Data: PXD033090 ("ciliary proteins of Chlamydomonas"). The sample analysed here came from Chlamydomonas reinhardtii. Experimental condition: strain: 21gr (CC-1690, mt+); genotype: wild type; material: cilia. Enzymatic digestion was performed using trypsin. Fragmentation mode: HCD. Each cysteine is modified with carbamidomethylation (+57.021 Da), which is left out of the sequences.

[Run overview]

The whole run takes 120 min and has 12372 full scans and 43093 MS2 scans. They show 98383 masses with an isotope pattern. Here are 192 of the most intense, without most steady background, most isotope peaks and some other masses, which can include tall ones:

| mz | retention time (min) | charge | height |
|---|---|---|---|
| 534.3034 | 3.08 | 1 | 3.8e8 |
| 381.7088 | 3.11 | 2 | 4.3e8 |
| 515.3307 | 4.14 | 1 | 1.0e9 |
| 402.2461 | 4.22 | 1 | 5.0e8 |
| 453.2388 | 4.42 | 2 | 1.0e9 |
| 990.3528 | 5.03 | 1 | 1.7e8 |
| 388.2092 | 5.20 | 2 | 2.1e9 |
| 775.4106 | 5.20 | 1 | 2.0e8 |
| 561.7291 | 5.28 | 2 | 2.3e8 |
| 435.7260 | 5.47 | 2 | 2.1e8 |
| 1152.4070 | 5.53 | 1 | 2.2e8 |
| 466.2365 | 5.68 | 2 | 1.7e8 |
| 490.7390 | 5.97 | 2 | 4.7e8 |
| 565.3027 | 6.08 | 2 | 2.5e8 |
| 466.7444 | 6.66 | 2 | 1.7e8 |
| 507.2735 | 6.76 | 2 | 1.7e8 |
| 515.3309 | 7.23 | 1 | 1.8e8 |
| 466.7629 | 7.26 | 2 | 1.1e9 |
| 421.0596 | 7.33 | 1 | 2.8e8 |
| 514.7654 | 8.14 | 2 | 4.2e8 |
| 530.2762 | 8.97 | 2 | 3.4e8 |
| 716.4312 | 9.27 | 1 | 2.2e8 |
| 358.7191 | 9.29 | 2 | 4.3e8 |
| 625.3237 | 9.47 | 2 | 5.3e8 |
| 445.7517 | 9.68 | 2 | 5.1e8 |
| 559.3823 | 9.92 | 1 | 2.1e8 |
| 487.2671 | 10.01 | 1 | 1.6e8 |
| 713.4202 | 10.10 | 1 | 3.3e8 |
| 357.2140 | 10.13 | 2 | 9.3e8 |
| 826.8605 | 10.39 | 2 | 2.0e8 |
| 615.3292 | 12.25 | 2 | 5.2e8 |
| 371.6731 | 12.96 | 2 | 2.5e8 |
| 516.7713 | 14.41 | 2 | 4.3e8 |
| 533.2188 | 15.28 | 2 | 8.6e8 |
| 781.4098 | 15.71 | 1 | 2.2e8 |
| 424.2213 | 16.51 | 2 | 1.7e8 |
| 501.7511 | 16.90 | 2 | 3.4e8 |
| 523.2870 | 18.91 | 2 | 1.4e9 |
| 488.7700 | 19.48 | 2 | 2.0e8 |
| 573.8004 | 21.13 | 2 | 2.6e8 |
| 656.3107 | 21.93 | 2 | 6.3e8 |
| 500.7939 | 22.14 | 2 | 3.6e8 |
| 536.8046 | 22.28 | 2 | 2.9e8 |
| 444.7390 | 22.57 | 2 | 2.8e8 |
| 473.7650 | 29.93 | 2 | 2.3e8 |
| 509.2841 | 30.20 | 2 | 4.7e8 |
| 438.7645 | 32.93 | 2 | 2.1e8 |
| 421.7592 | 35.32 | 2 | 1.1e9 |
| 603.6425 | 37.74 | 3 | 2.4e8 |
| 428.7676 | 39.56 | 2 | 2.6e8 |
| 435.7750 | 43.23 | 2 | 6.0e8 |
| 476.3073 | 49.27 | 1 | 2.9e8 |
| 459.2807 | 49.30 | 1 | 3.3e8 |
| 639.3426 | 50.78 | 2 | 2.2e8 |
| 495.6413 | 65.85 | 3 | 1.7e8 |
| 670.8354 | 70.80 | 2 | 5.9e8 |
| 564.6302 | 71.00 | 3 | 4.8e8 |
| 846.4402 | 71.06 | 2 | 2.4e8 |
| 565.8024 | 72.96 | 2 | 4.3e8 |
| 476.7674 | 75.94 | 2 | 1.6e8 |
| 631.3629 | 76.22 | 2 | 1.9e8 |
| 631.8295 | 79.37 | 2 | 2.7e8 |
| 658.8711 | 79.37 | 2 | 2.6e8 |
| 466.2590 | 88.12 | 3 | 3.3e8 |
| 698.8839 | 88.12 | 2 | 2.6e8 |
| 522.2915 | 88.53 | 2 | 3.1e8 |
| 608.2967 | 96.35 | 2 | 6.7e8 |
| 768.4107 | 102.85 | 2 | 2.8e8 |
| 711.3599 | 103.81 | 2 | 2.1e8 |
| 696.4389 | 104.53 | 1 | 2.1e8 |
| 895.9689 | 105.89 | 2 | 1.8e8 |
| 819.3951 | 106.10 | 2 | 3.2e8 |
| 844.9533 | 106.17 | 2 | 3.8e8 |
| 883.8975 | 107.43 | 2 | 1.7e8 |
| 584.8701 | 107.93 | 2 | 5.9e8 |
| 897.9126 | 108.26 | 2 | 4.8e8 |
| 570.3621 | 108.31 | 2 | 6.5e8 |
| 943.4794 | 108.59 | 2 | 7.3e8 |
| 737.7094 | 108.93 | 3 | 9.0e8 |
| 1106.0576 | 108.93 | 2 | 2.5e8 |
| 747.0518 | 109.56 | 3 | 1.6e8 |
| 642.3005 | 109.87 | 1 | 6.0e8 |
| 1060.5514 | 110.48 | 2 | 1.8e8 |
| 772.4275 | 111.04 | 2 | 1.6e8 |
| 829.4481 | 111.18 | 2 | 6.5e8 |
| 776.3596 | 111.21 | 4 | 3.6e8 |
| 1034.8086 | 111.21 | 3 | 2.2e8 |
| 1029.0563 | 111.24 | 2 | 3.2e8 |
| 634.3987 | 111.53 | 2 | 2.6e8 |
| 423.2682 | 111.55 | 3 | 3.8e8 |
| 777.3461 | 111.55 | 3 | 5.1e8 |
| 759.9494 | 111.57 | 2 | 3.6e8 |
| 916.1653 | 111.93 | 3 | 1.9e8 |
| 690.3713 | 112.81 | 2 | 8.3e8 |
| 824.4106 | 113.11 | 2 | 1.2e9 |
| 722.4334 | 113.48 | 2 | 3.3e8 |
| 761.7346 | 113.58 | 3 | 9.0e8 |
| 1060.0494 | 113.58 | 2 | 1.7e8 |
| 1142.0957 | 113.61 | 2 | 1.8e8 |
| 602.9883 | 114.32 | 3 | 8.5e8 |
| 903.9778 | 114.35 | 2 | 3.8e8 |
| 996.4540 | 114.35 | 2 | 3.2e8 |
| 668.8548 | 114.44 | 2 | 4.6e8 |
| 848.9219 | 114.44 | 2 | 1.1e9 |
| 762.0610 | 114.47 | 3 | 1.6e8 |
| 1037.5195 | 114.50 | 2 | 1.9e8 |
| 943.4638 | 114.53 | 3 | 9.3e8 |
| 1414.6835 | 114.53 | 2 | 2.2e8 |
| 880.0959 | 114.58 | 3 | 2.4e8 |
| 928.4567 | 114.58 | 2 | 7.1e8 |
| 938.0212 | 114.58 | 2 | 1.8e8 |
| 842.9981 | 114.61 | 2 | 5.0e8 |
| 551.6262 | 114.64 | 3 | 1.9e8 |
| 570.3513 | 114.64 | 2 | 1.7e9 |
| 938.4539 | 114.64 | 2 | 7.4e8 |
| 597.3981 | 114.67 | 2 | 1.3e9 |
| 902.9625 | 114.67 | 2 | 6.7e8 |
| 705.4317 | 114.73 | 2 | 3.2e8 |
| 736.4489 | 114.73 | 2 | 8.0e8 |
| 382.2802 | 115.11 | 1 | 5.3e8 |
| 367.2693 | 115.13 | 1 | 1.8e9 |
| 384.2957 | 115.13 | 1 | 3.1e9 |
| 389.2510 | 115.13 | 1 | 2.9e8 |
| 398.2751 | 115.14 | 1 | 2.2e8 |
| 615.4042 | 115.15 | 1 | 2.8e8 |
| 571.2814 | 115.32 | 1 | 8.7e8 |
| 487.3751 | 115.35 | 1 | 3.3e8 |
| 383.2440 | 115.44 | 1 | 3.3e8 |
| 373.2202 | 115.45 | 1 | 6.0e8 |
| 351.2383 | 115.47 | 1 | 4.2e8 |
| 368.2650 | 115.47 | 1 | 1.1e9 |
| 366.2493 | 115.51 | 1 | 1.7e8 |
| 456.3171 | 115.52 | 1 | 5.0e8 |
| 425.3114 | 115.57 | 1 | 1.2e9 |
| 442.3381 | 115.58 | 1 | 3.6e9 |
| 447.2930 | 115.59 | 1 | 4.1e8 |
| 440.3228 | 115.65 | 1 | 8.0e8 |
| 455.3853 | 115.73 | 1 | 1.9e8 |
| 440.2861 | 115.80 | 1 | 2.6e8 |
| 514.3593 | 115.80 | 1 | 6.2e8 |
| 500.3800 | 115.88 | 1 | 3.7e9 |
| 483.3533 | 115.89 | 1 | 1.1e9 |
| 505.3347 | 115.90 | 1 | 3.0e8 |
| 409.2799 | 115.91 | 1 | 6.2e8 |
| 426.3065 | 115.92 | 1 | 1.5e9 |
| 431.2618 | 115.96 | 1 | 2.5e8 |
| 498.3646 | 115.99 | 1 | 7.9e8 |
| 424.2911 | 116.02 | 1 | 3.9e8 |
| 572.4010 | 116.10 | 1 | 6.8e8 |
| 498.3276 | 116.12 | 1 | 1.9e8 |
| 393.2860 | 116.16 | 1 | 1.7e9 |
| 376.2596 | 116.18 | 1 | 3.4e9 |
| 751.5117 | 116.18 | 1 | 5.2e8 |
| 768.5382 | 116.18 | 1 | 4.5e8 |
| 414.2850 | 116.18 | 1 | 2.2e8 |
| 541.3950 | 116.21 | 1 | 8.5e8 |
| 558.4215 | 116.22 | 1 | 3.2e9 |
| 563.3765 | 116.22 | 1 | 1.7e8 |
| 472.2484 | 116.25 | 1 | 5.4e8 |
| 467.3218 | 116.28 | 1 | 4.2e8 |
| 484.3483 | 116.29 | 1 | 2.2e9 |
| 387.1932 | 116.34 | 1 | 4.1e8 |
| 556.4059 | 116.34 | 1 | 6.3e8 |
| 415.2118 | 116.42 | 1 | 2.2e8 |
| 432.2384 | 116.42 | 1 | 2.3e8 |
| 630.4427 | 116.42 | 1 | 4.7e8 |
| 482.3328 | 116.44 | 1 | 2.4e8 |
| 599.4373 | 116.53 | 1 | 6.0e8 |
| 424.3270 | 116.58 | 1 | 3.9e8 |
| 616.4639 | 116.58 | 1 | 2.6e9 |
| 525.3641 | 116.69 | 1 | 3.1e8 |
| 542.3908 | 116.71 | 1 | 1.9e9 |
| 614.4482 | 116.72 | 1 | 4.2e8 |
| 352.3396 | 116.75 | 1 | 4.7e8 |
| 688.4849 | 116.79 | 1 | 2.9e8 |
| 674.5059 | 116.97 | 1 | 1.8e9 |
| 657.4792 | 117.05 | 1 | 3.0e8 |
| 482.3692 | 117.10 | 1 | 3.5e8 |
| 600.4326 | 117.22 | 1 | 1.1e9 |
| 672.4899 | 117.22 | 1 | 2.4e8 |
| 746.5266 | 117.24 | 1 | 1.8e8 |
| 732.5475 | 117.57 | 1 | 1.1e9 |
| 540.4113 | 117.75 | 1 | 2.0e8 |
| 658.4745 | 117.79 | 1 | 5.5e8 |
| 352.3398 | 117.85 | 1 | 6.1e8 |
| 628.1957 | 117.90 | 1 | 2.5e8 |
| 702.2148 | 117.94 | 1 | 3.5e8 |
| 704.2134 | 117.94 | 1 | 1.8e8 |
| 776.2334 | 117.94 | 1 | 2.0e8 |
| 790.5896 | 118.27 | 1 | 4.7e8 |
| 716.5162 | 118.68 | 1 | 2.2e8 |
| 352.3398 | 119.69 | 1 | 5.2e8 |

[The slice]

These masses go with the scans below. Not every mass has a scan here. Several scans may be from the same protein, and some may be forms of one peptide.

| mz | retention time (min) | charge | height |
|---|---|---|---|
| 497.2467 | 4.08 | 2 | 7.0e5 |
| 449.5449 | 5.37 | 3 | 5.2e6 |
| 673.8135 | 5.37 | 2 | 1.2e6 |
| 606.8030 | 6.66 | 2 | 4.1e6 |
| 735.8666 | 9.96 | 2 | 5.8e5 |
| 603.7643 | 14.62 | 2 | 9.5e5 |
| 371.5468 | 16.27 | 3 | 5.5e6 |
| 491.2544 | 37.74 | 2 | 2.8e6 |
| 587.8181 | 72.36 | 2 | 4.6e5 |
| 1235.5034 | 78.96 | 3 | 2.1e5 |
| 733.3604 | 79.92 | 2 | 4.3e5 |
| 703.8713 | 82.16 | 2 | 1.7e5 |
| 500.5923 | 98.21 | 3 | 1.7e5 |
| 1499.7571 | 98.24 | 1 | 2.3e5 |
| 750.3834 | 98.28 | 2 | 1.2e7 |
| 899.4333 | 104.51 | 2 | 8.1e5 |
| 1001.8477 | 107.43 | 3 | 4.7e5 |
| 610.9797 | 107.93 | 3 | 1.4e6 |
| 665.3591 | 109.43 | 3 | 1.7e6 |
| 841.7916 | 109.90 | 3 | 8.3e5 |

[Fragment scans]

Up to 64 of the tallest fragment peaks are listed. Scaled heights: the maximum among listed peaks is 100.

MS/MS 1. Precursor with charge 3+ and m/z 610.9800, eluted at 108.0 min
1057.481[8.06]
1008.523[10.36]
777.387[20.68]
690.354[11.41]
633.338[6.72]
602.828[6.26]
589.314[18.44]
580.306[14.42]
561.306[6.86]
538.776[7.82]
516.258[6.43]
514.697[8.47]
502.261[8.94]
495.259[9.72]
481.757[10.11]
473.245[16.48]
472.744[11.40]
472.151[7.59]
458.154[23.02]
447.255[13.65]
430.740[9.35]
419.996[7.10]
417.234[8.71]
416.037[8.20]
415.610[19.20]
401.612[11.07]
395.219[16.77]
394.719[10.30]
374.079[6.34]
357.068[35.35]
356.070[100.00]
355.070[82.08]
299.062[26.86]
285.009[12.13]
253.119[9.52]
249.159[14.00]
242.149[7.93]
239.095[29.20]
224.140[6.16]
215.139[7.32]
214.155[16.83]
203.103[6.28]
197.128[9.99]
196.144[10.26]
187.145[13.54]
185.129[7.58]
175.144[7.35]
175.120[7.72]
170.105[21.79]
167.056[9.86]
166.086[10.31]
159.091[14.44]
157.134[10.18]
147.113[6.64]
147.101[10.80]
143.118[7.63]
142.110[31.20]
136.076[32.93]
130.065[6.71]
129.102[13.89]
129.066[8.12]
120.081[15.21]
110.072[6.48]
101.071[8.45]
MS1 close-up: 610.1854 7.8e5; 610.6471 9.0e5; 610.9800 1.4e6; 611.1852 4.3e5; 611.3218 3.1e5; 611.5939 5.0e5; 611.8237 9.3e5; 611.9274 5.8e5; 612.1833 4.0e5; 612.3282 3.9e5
Peptide matches:
- QIYIAAICDGHGVLGDK via the M+1 peak	30%
What each peak is:
* 147.113 = y1
* 1057.481 = y10
* 242.149 = b2
* 129.102 = y1-H2O
* 224.140 = b2-H2O
* 101.071 = a1
* 214.155 = a2
* 110.072 = Imm-H
* 136.076 = Imm-Y

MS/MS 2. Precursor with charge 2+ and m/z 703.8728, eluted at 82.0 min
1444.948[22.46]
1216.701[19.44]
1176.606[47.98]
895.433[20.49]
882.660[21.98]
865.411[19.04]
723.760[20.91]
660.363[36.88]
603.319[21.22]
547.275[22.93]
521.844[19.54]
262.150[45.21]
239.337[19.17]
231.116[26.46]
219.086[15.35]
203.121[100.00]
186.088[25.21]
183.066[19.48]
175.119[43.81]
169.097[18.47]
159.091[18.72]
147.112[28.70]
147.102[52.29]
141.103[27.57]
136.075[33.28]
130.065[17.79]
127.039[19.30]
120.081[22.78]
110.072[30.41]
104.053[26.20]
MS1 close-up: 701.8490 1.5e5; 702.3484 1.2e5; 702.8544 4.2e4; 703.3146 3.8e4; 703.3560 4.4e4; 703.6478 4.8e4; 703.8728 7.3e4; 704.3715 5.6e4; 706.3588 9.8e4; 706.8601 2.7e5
Peptide matches:
- MVGSTTAVIGLDSR	90%
What each peak is:
* 175.119 = y1
* 262.150 = y2
* 547.275 = y5
* 660.363 = y6
* 1176.606 = y12
* 231.116 = b2
* 203.121 = a2
* 104.053 = Imm-M

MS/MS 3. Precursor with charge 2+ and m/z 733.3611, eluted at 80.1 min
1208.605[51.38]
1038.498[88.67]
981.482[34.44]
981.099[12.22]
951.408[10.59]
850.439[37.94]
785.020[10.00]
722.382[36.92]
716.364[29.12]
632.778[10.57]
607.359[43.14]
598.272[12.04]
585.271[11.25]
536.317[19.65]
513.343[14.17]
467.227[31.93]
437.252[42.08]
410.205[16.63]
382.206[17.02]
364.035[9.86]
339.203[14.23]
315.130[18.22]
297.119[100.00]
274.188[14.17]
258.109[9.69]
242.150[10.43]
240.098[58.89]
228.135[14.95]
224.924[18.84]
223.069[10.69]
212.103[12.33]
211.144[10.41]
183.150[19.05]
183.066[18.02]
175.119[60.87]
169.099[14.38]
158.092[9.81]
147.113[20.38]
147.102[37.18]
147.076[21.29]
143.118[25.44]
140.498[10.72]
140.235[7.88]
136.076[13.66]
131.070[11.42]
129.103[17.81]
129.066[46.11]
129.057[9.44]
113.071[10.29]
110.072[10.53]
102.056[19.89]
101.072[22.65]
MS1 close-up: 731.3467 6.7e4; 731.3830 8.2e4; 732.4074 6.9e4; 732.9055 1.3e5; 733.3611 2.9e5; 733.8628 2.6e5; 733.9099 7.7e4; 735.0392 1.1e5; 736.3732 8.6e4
Peptide matches:
- EQGLGMQDAVYVR	99%
What each peak is:
* 175.119 = y1
* 274.188 = y2
* 437.252 = y3
* 536.317 = y4
* 607.359 = y5
* 722.382 = y6
* 850.439 = y7
* 981.482 = y8
* 1038.498 = y9
* 1208.605 = y11
* 258.109 = b2
* 315.130 = b3
* 158.092 = y1-NH3
* 240.098 = b2-H2O
* 297.119 = b3-H2O
* 410.205 = b4-H2O
* 467.227 = b5-H2O
* 598.272 = b6-H2O
* 102.056 = a1
* 228.135 = int. GLG
* 101.072 = Imm-Q
* 136.076 = Imm-Y

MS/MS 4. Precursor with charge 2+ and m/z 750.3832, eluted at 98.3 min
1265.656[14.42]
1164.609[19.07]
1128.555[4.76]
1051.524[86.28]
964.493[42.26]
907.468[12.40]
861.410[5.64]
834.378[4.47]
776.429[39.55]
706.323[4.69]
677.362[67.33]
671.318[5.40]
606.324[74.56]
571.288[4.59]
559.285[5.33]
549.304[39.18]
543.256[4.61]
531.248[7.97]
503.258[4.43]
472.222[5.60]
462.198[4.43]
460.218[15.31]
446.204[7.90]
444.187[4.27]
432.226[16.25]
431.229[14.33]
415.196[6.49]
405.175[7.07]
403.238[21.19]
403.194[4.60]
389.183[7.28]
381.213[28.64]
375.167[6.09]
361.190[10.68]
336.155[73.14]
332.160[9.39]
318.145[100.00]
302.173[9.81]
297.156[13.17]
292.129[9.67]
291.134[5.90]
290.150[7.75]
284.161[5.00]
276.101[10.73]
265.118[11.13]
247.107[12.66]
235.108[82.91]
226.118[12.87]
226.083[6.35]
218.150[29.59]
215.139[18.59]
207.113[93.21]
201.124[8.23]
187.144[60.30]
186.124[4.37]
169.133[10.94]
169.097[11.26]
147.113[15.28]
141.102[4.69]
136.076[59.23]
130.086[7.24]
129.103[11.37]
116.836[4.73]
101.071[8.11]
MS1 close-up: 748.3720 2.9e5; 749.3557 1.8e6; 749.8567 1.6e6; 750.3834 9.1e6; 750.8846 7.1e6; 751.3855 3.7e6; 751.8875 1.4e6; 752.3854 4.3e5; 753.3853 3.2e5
Peptide matches:
- AYTISGMVAGPAYAK	90%
What each peak is:
* 147.113 = y1
* 218.150 = y2
* 381.213 = y3
* 549.304 = y5
* 606.324 = y6
* 677.362 = y7
* 776.429 = y8
* 907.468 = y9
* 964.493 = y10
* 1051.524 = y11
* 1164.609 = y12
* 1265.656 = y13
* 235.108 = b2
* 336.155 = b3
* 129.103 = y1-H2O
* 130.086 = y1-NH3
* 201.124 = y2-NH3
* 318.145 = b3-H2O
* 431.229 = b4-H2O
* 706.323 = b7-H2O
* 207.113 = a2
* 141.102 = int. PA-CO
* 169.097 = int. PA
* 187.144 = int. TI-CO
* 215.139 = int. TI
* 226.118 = int. AGP
* 247.107 = int. YT-H2O
* 265.118 = int. YT
* 276.101 = int. SGM
* 284.161 = int. TIS-H2O
* 297.156 = int. AGPA
* 302.173 = int. TIS
* 332.160 = int. PAY
* 375.167 = int. SGMV
* 389.183 = int. ISGM
* 403.194 = int. PAYA
* 136.076 = Imm-Y

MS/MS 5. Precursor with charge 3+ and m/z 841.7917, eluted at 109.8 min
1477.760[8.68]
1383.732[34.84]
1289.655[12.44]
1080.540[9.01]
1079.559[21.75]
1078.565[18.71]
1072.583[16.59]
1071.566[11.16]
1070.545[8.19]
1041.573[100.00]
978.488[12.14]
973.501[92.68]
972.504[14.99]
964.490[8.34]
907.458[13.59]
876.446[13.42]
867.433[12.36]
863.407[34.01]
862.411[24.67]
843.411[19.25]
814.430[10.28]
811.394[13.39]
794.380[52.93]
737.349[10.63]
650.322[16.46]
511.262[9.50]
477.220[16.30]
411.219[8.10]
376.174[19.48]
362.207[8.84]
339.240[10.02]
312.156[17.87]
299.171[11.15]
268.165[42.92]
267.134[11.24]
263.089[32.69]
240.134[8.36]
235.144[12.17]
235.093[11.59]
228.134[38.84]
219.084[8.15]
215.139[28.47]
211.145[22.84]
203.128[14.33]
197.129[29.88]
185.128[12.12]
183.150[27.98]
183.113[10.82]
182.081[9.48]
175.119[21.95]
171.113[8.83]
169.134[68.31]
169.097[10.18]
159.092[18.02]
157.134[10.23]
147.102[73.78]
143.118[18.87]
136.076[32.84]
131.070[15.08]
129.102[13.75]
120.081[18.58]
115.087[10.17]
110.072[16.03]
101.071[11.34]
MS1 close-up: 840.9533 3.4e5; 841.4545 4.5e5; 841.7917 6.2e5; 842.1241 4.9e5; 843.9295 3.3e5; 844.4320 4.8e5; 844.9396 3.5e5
Peptide matches:
- GLPVPLPPHHTSPITAIGSPYQSR via the M+1 peak	99%
What each peak is:
* 175.119 = y1
* 650.322 = y5
* 737.349 = y6
* 794.380 = y7
* 907.458 = y8
* 978.488 = y9
* 1079.559 = y10
* 1477.760 = y14
* 876.446 = y16^2
* 973.501 = y18^2
* 1078.565 = y20^2
* 171.113 = b2
* 268.165 = b3
* 867.433 = y16-H2O^2
* 964.490 = y18-H2O^2
* 143.118 = a2
* 376.174 = int. HHT
* 101.071 = Imm-Q
* 110.072 = Imm-H
* 136.076 = Imm-Y

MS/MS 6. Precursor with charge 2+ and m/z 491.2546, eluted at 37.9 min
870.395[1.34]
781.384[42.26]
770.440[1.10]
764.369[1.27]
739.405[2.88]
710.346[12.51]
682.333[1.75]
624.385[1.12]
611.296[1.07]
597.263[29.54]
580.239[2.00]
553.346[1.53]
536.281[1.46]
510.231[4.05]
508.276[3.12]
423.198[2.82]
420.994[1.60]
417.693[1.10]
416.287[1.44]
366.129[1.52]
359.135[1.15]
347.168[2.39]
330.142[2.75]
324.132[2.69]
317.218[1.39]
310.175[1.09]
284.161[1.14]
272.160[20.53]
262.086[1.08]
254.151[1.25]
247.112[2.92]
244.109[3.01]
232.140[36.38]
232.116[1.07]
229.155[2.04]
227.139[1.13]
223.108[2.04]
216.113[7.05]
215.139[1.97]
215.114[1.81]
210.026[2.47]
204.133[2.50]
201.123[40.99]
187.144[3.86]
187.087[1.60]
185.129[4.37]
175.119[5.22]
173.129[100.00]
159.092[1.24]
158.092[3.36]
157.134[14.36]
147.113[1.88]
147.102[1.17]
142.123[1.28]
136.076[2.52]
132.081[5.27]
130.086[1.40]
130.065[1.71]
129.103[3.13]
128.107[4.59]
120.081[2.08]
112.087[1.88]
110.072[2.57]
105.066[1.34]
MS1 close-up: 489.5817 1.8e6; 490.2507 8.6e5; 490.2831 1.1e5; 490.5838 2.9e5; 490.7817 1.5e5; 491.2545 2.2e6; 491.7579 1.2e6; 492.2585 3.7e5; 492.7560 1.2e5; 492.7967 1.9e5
Peptide matches:
- SIAISYDGR	99%
What each peak is:
* 175.119 = y1
* 232.140 = y2
* 347.168 = y3
* 510.231 = y4
* 597.263 = y5
* 710.346 = y6
* 781.384 = y7
* 201.123 = b2
* 272.160 = b3
* 158.092 = y1-NH3
* 215.114 = y2-NH3
* 330.142 = y3-NH3
* 580.239 = y5-NH3
* 254.151 = b3-H2O
* 173.129 = a2
* 157.134 = int. IA-CO
* 185.129 = int. IA
* 366.129 = int. SYD
* 112.087 = Imm-R-NH3
* 136.076 = Imm-Y

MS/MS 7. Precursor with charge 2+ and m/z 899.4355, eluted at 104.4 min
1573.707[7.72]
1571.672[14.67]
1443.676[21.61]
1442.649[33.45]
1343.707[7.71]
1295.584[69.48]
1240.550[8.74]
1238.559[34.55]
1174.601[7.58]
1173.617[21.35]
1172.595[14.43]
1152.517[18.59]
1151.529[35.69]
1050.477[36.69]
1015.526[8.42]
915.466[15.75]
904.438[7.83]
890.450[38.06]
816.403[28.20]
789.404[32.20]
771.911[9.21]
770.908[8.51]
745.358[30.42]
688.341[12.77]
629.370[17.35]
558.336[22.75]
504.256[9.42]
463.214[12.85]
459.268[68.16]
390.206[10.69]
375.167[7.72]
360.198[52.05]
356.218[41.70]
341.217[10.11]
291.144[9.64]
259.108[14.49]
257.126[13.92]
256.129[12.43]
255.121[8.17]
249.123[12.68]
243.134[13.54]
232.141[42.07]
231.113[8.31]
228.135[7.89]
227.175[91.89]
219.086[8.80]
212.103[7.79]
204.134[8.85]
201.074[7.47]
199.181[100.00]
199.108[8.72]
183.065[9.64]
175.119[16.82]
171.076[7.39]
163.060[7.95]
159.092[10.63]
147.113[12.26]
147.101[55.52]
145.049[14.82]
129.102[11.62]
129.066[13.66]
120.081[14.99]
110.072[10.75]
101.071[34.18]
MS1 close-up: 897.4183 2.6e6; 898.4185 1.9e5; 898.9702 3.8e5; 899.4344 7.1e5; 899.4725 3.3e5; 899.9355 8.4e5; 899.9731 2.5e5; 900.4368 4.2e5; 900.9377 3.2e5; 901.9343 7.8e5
Peptide matches:
- LLEFGSTCTCAVVQGR	99%
What each peak is:
* 175.119 = y1
* 232.141 = y2
* 360.198 = y3
* 459.268 = y4
* 558.336 = y5
* 629.370 = y6
* 789.404 = y7
* 890.450 = y8
* 1050.477 = y9
* 1151.529 = y10
* 1238.559 = y11
* 1295.584 = y12
* 1442.649 = y13
* 227.175 = b2
* 356.218 = b3
* 199.181 = a2
* 228.135 = int. VQ
* 243.134 = int. LE
* 101.071 = Imm-Q
* 120.081 = Imm-F
Probable second peptide in the scan: AGQPTGLGTVVAGPSGGWGK (2+, m/z 898.97): b2 129.066, y1 147.113, y2 204.134, b3 257.126, y5 504.256, y7 688.341, y8 745.358, y9 816.403, y10 915.466

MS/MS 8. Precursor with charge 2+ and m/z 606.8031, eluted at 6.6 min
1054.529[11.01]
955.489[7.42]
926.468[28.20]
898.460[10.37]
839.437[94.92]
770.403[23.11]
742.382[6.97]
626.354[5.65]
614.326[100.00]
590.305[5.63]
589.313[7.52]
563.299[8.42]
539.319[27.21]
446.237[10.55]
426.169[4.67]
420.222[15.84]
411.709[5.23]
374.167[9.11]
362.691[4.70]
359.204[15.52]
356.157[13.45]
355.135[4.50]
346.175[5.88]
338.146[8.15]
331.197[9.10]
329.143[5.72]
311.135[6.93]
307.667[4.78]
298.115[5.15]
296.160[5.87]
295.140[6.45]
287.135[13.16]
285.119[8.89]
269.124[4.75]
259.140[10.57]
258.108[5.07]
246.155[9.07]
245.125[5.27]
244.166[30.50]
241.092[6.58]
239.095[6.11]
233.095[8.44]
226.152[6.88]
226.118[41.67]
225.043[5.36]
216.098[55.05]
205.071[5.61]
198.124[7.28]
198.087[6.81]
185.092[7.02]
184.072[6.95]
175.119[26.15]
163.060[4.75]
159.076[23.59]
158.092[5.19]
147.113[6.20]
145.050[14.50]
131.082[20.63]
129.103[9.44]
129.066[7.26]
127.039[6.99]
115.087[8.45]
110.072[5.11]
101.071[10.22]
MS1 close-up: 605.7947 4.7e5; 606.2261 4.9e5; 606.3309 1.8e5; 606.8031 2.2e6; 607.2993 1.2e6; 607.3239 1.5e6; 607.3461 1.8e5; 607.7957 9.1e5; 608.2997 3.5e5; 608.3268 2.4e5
Peptide matches:
- SAGASPQPASPSR	99%
What each peak is:
* 175.119 = y1
* 359.204 = y3
* 446.237 = y4
* 614.326 = y6
* 307.667 = y6^2
* 742.382 = y7
* 839.437 = y8
* 420.222 = y8^2
* 926.468 = y9
* 1054.529 = y11
* 159.076 = b2
* 216.098 = b3
* 287.135 = b4
* 374.167 = b5
* 158.092 = y1-NH3
* 245.125 = y2-NH3
* 362.691 = y7-H2O^2
* 411.709 = y8-NH3^2
* 198.087 = b3-H2O
* 269.124 = b4-H2O
* 356.157 = b5-H2O
* 131.082 = a2
* 259.140 = a4
* 346.175 = a5
* 129.066 = int. AG
* 185.092 = int. SP
* 198.124 = int. PQ-CO
* 226.118 = int. PQ
* 101.071 = Imm-Q

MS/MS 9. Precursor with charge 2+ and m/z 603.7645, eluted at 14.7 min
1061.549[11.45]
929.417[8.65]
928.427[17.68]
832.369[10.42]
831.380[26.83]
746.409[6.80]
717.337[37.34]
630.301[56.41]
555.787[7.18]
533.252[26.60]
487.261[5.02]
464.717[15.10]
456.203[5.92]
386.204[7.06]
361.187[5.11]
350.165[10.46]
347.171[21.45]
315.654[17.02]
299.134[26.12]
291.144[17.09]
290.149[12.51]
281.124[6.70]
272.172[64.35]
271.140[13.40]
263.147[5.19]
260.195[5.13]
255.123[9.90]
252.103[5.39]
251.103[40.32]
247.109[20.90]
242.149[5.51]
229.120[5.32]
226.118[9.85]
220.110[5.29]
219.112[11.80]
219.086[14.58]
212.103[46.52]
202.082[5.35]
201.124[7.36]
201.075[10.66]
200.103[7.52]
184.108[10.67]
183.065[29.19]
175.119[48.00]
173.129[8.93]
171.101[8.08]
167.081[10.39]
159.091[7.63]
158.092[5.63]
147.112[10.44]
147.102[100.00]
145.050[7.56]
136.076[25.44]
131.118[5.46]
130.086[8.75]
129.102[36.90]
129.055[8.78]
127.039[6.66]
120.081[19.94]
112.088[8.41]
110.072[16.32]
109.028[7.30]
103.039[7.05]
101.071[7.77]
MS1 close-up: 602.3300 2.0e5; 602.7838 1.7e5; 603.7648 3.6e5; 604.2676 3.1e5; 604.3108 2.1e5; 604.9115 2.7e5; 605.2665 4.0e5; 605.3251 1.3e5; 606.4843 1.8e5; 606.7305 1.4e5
Peptide matches:
- DYPNSPPTCR	99%
What each peak is:
* 175.119 = y1
* 533.252 = y4
* 630.301 = y5
* 315.654 = y5^2
* 717.337 = y6
* 831.380 = y7
* 928.427 = y8
* 464.717 = y8^2
* 158.092 = y1-NH3
* 350.165 = y6-H2O^2
* 456.203 = y8-NH3^2
* 251.103 = a2
* 281.124 = int. PNS-H2O
* 299.134 = int. PNS
* 112.088 = Imm-R-NH3
* 136.076 = Imm-Y

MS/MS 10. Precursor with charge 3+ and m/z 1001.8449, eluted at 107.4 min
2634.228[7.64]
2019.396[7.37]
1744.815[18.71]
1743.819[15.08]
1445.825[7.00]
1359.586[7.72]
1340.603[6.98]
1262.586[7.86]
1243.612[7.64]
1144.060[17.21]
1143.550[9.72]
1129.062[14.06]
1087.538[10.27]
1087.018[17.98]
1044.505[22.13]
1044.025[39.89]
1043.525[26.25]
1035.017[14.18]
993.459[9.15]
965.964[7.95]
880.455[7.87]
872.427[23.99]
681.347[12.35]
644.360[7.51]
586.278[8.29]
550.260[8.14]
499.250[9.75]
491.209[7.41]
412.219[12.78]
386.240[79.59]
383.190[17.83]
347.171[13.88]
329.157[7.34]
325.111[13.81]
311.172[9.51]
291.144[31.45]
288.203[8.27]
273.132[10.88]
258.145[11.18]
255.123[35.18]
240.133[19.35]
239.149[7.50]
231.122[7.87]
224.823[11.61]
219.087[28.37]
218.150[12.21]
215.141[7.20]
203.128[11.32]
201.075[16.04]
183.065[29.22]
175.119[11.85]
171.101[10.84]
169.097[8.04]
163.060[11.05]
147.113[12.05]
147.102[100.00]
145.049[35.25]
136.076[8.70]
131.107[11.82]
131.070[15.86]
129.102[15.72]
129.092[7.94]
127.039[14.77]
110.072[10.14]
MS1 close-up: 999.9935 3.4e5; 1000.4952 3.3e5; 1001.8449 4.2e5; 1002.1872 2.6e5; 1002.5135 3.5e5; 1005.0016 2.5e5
Peptide matches:
- LGSATSSILSGVSVPTGHAYYHSSGTVPAAK via the M+1 peak	60%
What each peak is:
* 147.113 = y1
* 218.150 = y2
* 386.240 = y4
* 872.427 = y17^2
* 1043.525 = y21^2
* 258.145 = b3
* 129.102 = y1-H2O
* 1035.017 = y21-NH3^2
* 240.133 = b3-H2O
* 311.172 = b4-H2O
* 412.219 = b5-H2O
* 499.250 = b6-H2O
* 586.278 = b7-H2O
* 110.072 = Imm-H
* 136.076 = Imm-Y
* 1044.025 = y21^2+i

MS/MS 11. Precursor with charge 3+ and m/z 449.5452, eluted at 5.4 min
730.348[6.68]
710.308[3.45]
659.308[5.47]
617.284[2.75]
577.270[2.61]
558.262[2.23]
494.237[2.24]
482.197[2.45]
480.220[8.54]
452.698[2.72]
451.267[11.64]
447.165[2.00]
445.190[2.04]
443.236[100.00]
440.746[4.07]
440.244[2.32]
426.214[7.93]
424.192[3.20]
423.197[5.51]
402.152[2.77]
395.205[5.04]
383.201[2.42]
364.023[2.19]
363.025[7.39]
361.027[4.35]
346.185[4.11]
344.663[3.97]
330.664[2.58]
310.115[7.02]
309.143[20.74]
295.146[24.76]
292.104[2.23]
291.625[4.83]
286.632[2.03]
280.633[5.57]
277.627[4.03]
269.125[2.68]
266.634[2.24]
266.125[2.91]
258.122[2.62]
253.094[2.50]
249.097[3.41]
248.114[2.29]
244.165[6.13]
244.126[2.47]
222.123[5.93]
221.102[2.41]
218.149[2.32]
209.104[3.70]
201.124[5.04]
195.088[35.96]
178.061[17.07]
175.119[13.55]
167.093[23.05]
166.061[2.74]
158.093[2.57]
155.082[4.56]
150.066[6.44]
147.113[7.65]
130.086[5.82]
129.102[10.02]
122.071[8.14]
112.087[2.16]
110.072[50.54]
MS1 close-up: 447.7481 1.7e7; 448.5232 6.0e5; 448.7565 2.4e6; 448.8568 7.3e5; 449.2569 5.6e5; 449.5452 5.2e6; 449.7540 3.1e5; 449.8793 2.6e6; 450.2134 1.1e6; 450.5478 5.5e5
Peptide matches:
- GHDIGHATDPGNR	99%
What each peak is:
* 175.119 = y1
* 346.185 = y3
* 443.236 = y4
* 222.123 = y4^2
* 558.262 = y5
* 659.308 = y6
* 730.348 = y7
* 195.088 = b2
* 310.115 = b3
* 423.197 = b4
* 480.220 = b5
* 617.284 = b6
* 309.143 = b6^2
* 344.663 = b7^2
* 452.698 = b9^2
* 158.093 = y1-NH3
* 426.214 = y4-NH3
* 292.104 = b3-H2O
* 167.093 = a2
* 395.205 = a4
* 155.082 = int. PG
* 209.104 = int. HA
* 253.094 = int. HD
* 266.125 = int. GHA
* 269.125 = int. PGN
* 110.072 = Imm-H
* 112.087 = Imm-R-NH3

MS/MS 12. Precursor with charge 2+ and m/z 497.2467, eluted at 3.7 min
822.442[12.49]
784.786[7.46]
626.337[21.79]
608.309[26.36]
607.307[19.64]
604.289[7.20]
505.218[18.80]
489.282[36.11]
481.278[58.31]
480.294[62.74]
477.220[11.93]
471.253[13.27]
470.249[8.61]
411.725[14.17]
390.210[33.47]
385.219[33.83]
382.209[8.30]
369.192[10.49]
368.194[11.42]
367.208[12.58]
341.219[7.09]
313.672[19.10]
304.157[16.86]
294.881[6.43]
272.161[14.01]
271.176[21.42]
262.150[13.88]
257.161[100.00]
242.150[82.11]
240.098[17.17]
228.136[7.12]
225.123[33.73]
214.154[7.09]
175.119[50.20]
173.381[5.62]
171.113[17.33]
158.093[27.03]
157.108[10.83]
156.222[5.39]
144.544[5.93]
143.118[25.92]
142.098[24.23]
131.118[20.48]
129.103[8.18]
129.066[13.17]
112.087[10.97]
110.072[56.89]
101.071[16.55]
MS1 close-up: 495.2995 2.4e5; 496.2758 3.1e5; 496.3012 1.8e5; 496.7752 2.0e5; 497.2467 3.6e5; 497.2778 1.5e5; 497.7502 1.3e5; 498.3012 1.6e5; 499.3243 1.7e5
Peptide matches:
- (pyro)-QQQHVQSR	99%
What each peak is:
* 175.119 = y1
* 262.150 = y2
* 390.210 = y3
* 489.282 = y4
* 626.337 = y5
* 313.672 = y5^2
* 240.098 = b2
* 505.218 = b4
* 604.289 = b5
* 157.108 = y1-H2O
* 158.093 = y1-NH3
* 369.192 = y6-NH3^2
* 477.220 = a4
* 101.071 = Imm-Q
* 110.072 = Imm-H
* 112.087 = Imm-R-NH3

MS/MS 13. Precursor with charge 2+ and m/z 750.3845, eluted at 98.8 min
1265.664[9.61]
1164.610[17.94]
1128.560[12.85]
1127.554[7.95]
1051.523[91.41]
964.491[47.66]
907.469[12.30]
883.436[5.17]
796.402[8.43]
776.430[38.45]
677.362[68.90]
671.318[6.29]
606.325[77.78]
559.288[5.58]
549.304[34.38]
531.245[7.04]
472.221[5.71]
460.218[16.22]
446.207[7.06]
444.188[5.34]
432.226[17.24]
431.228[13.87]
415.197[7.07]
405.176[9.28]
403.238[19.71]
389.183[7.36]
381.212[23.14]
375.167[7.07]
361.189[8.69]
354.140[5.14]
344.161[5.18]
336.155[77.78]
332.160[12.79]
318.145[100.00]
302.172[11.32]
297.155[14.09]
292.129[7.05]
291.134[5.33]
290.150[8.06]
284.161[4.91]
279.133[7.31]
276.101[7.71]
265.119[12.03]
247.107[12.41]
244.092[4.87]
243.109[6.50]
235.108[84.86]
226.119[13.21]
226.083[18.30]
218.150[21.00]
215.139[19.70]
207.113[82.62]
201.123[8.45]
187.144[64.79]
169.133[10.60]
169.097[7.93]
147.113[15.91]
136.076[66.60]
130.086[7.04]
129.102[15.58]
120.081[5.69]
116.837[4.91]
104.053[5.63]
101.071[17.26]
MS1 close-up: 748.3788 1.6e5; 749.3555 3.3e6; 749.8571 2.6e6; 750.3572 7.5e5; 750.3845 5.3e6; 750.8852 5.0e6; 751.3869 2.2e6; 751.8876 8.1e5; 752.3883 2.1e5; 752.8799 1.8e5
The same precursor as scan 4. Recurring here: scan 4's y6, y7, y8, y9, y10, y11, y12 and y13.
Peptide matches:
- AYTISGMVAGPAYAK	90%
What each peak is:
* 147.113 = y1
* 218.150 = y2
* 381.212 = y3
* 549.304 = y5
* 606.325 = y6
* 677.362 = y7
* 776.430 = y8
* 907.469 = y9
* 964.491 = y10
* 1051.523 = y11
* 1164.610 = y12
* 1265.664 = y13
* 235.108 = b2
* 336.155 = b3
* 129.102 = y1-H2O
* 130.086 = y1-NH3
* 201.123 = y2-NH3
* 318.145 = b3-H2O
* 431.228 = b4-H2O
* 207.113 = a2
* 169.097 = int. PA
* 187.144 = int. TI-CO
* 215.139 = int. TI
* 226.119 = int. AGP
* 247.107 = int. YT-H2O
* 265.119 = int. YT
* 276.101 = int. SGM
* 284.161 = int. TIS-H2O
* 297.155 = int. AGPA
* 302.172 = int. TIS
* 332.160 = int. PAY
* 375.167 = int. SGMV
* 389.183 = int. ISGM
* 104.053 = Imm-M
* 136.076 = Imm-Y

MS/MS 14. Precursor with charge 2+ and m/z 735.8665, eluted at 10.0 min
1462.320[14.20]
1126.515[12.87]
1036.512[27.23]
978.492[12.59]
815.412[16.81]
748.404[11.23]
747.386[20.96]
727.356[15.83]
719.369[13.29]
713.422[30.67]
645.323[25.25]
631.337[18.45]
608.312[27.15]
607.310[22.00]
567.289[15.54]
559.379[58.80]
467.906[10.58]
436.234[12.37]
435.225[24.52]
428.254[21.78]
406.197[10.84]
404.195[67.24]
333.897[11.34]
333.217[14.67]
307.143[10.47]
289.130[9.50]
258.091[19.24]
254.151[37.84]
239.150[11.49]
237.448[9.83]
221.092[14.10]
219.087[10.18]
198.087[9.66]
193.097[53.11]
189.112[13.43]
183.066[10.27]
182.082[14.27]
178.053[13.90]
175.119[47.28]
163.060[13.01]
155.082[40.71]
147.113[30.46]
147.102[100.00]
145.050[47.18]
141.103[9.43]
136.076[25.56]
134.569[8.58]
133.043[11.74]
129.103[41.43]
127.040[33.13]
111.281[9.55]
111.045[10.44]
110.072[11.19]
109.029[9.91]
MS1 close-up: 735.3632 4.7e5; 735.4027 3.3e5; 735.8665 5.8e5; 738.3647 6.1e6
Peptide matches: unidentified

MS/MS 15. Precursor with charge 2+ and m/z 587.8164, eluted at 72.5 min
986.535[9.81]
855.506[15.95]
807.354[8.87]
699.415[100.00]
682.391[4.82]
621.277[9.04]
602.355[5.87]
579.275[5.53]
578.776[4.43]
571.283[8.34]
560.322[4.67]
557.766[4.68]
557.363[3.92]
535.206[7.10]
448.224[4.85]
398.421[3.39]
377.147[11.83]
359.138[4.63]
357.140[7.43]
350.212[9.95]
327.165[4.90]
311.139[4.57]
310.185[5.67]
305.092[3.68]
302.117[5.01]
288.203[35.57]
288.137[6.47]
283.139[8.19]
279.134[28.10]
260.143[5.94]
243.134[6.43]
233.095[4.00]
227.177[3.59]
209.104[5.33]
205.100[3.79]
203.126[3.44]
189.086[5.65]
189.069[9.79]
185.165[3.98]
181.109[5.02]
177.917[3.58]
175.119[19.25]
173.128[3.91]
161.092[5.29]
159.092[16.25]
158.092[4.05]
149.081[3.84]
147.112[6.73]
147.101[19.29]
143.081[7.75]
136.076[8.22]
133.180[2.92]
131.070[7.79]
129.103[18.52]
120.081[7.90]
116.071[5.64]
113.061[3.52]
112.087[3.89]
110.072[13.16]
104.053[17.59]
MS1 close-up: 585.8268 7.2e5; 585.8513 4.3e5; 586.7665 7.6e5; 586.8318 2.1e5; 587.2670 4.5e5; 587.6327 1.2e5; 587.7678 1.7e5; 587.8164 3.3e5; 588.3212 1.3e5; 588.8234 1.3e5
Peptide matches:
- STMGVPTLVNR	99%
What each peak is:
* 175.119 = y1
* 602.355 = y5
* 699.415 = y6
* 350.212 = y6^2
* 855.506 = y8
* 986.535 = y9
* 189.086 = b2
* 377.147 = b4
* 158.092 = y1-NH3
* 682.391 = y6-NH3
* 302.117 = b3-H2O
* 359.138 = b4-H2O
* 161.092 = a2
* 288.137 = int. MGV
* 104.053 = Imm-M
* 112.087 = Imm-R-NH3

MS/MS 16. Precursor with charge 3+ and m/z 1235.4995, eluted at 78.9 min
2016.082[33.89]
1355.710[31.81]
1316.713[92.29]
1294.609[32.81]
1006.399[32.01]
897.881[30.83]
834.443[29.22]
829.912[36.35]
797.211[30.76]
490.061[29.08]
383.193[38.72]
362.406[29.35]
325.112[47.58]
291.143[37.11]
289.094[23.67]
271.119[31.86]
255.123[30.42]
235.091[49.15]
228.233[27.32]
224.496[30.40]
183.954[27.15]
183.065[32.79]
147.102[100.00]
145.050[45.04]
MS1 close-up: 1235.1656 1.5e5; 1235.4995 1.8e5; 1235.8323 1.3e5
Peptide matches: not identified

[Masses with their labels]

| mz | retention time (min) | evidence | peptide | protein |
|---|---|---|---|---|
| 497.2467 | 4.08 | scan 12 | (pyro)-QQQHVQSR | Uncharacterized protein (A8IRJ4) |
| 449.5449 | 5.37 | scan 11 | GHDIGHATDPGNR | PPM-type phosphatase domain-containing protein (A0A2K3DYR9) |
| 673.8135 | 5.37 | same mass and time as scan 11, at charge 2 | GHDIGHATDPGNR | PPM-type phosphatase domain-containing protein (A0A2K3DYR9) |
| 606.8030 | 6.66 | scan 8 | SAGASPQPASPSR | Uncharacterized protein (A8IRJ4) |
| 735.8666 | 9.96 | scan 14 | unlabelled | - |
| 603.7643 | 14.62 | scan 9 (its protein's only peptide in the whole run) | DYPNSPPTCR | E2 ubiquitin-conjugating enzyme (A8IYA3) (rests on one peptide) |
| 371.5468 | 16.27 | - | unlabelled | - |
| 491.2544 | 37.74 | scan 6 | SIAISYDGR | Cilia- and flagella-associated protein 251 (A0A2K3DY12) |
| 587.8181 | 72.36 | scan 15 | STMGVPTLVNR | Uncharacterized protein (A0A2K3D657) |
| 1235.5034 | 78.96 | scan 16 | unlabelled | - |
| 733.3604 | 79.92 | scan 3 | EQGLGMQDAVYVR | Uncharacterized protein (A0A2K3D657) |
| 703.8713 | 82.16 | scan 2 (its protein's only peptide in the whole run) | MVGSTTAVIGLDSR | PhoD-like phosphatase domain-containing protein (A0A2K3DYB4) (rests on one peptide) |
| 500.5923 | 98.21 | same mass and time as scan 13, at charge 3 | AYTISGMVAGPAYAK | Tyrosine-protein kinase ephrin type A/B receptor-like domain-containing protein (A8J9H7) |
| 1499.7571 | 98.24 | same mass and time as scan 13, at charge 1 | AYTISGMVAGPAYAK | Tyrosine-protein kinase ephrin type A/B receptor-like domain-containing protein (A8J9H7) |
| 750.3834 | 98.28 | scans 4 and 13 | AYTISGMVAGPAYAK | Tyrosine-protein kinase ephrin type A/B receptor-like domain-containing protein (A8J9H7) |
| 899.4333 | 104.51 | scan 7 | LLEFGSTCTCAVVQGR | PPM-type phosphatase domain-containing protein (A0A2K3DYR9) |
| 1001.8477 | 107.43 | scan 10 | LGSATSSILSGVSVPTGHAYYHSSGTVPAAK via the M+1 peak (uncertain) | Uncharacterized protein (A0A2K3D657), if the peptide is right |
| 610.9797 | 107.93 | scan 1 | QIYIAAICDGHGVLGDK via the M+1 peak (only a guess) | PPM-type phosphatase domain-containing protein (A0A2K3DYR9), if the peptide is right |
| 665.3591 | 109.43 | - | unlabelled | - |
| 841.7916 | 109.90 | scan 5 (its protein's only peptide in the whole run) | GLPVPLPPHHTSPITAIGSPYQSR via the M+1 peak | WD repeat-containing protein 54 beta-propeller domain-containing protein (A0A2K3CSD8) (rests on one peptide) |

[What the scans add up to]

- Scans 3 and 15: 2 peptides of Uncharacterized protein (CHLRE_12g551350v5, A0A2K3D657). These scans cover residues 390-402 and 597-607 of its 1127 residues. Scan 10 may belong here too.
- Scans 7 and 11: 2 peptides of PPM-type phosphatase domain-containing protein (CHLRE_03g198000v5, A0A2K3DYR9). These scans cover residues 2-14 and 144-159 of its 331 residues. Scan 1 may belong here too.
- Scans 8 and 12: 2 peptides of Uncharacterized protein (CHLRE_03g185150v5, A8IRJ4). These scans cover residues 162-174 and 281-288 of its 344 residues.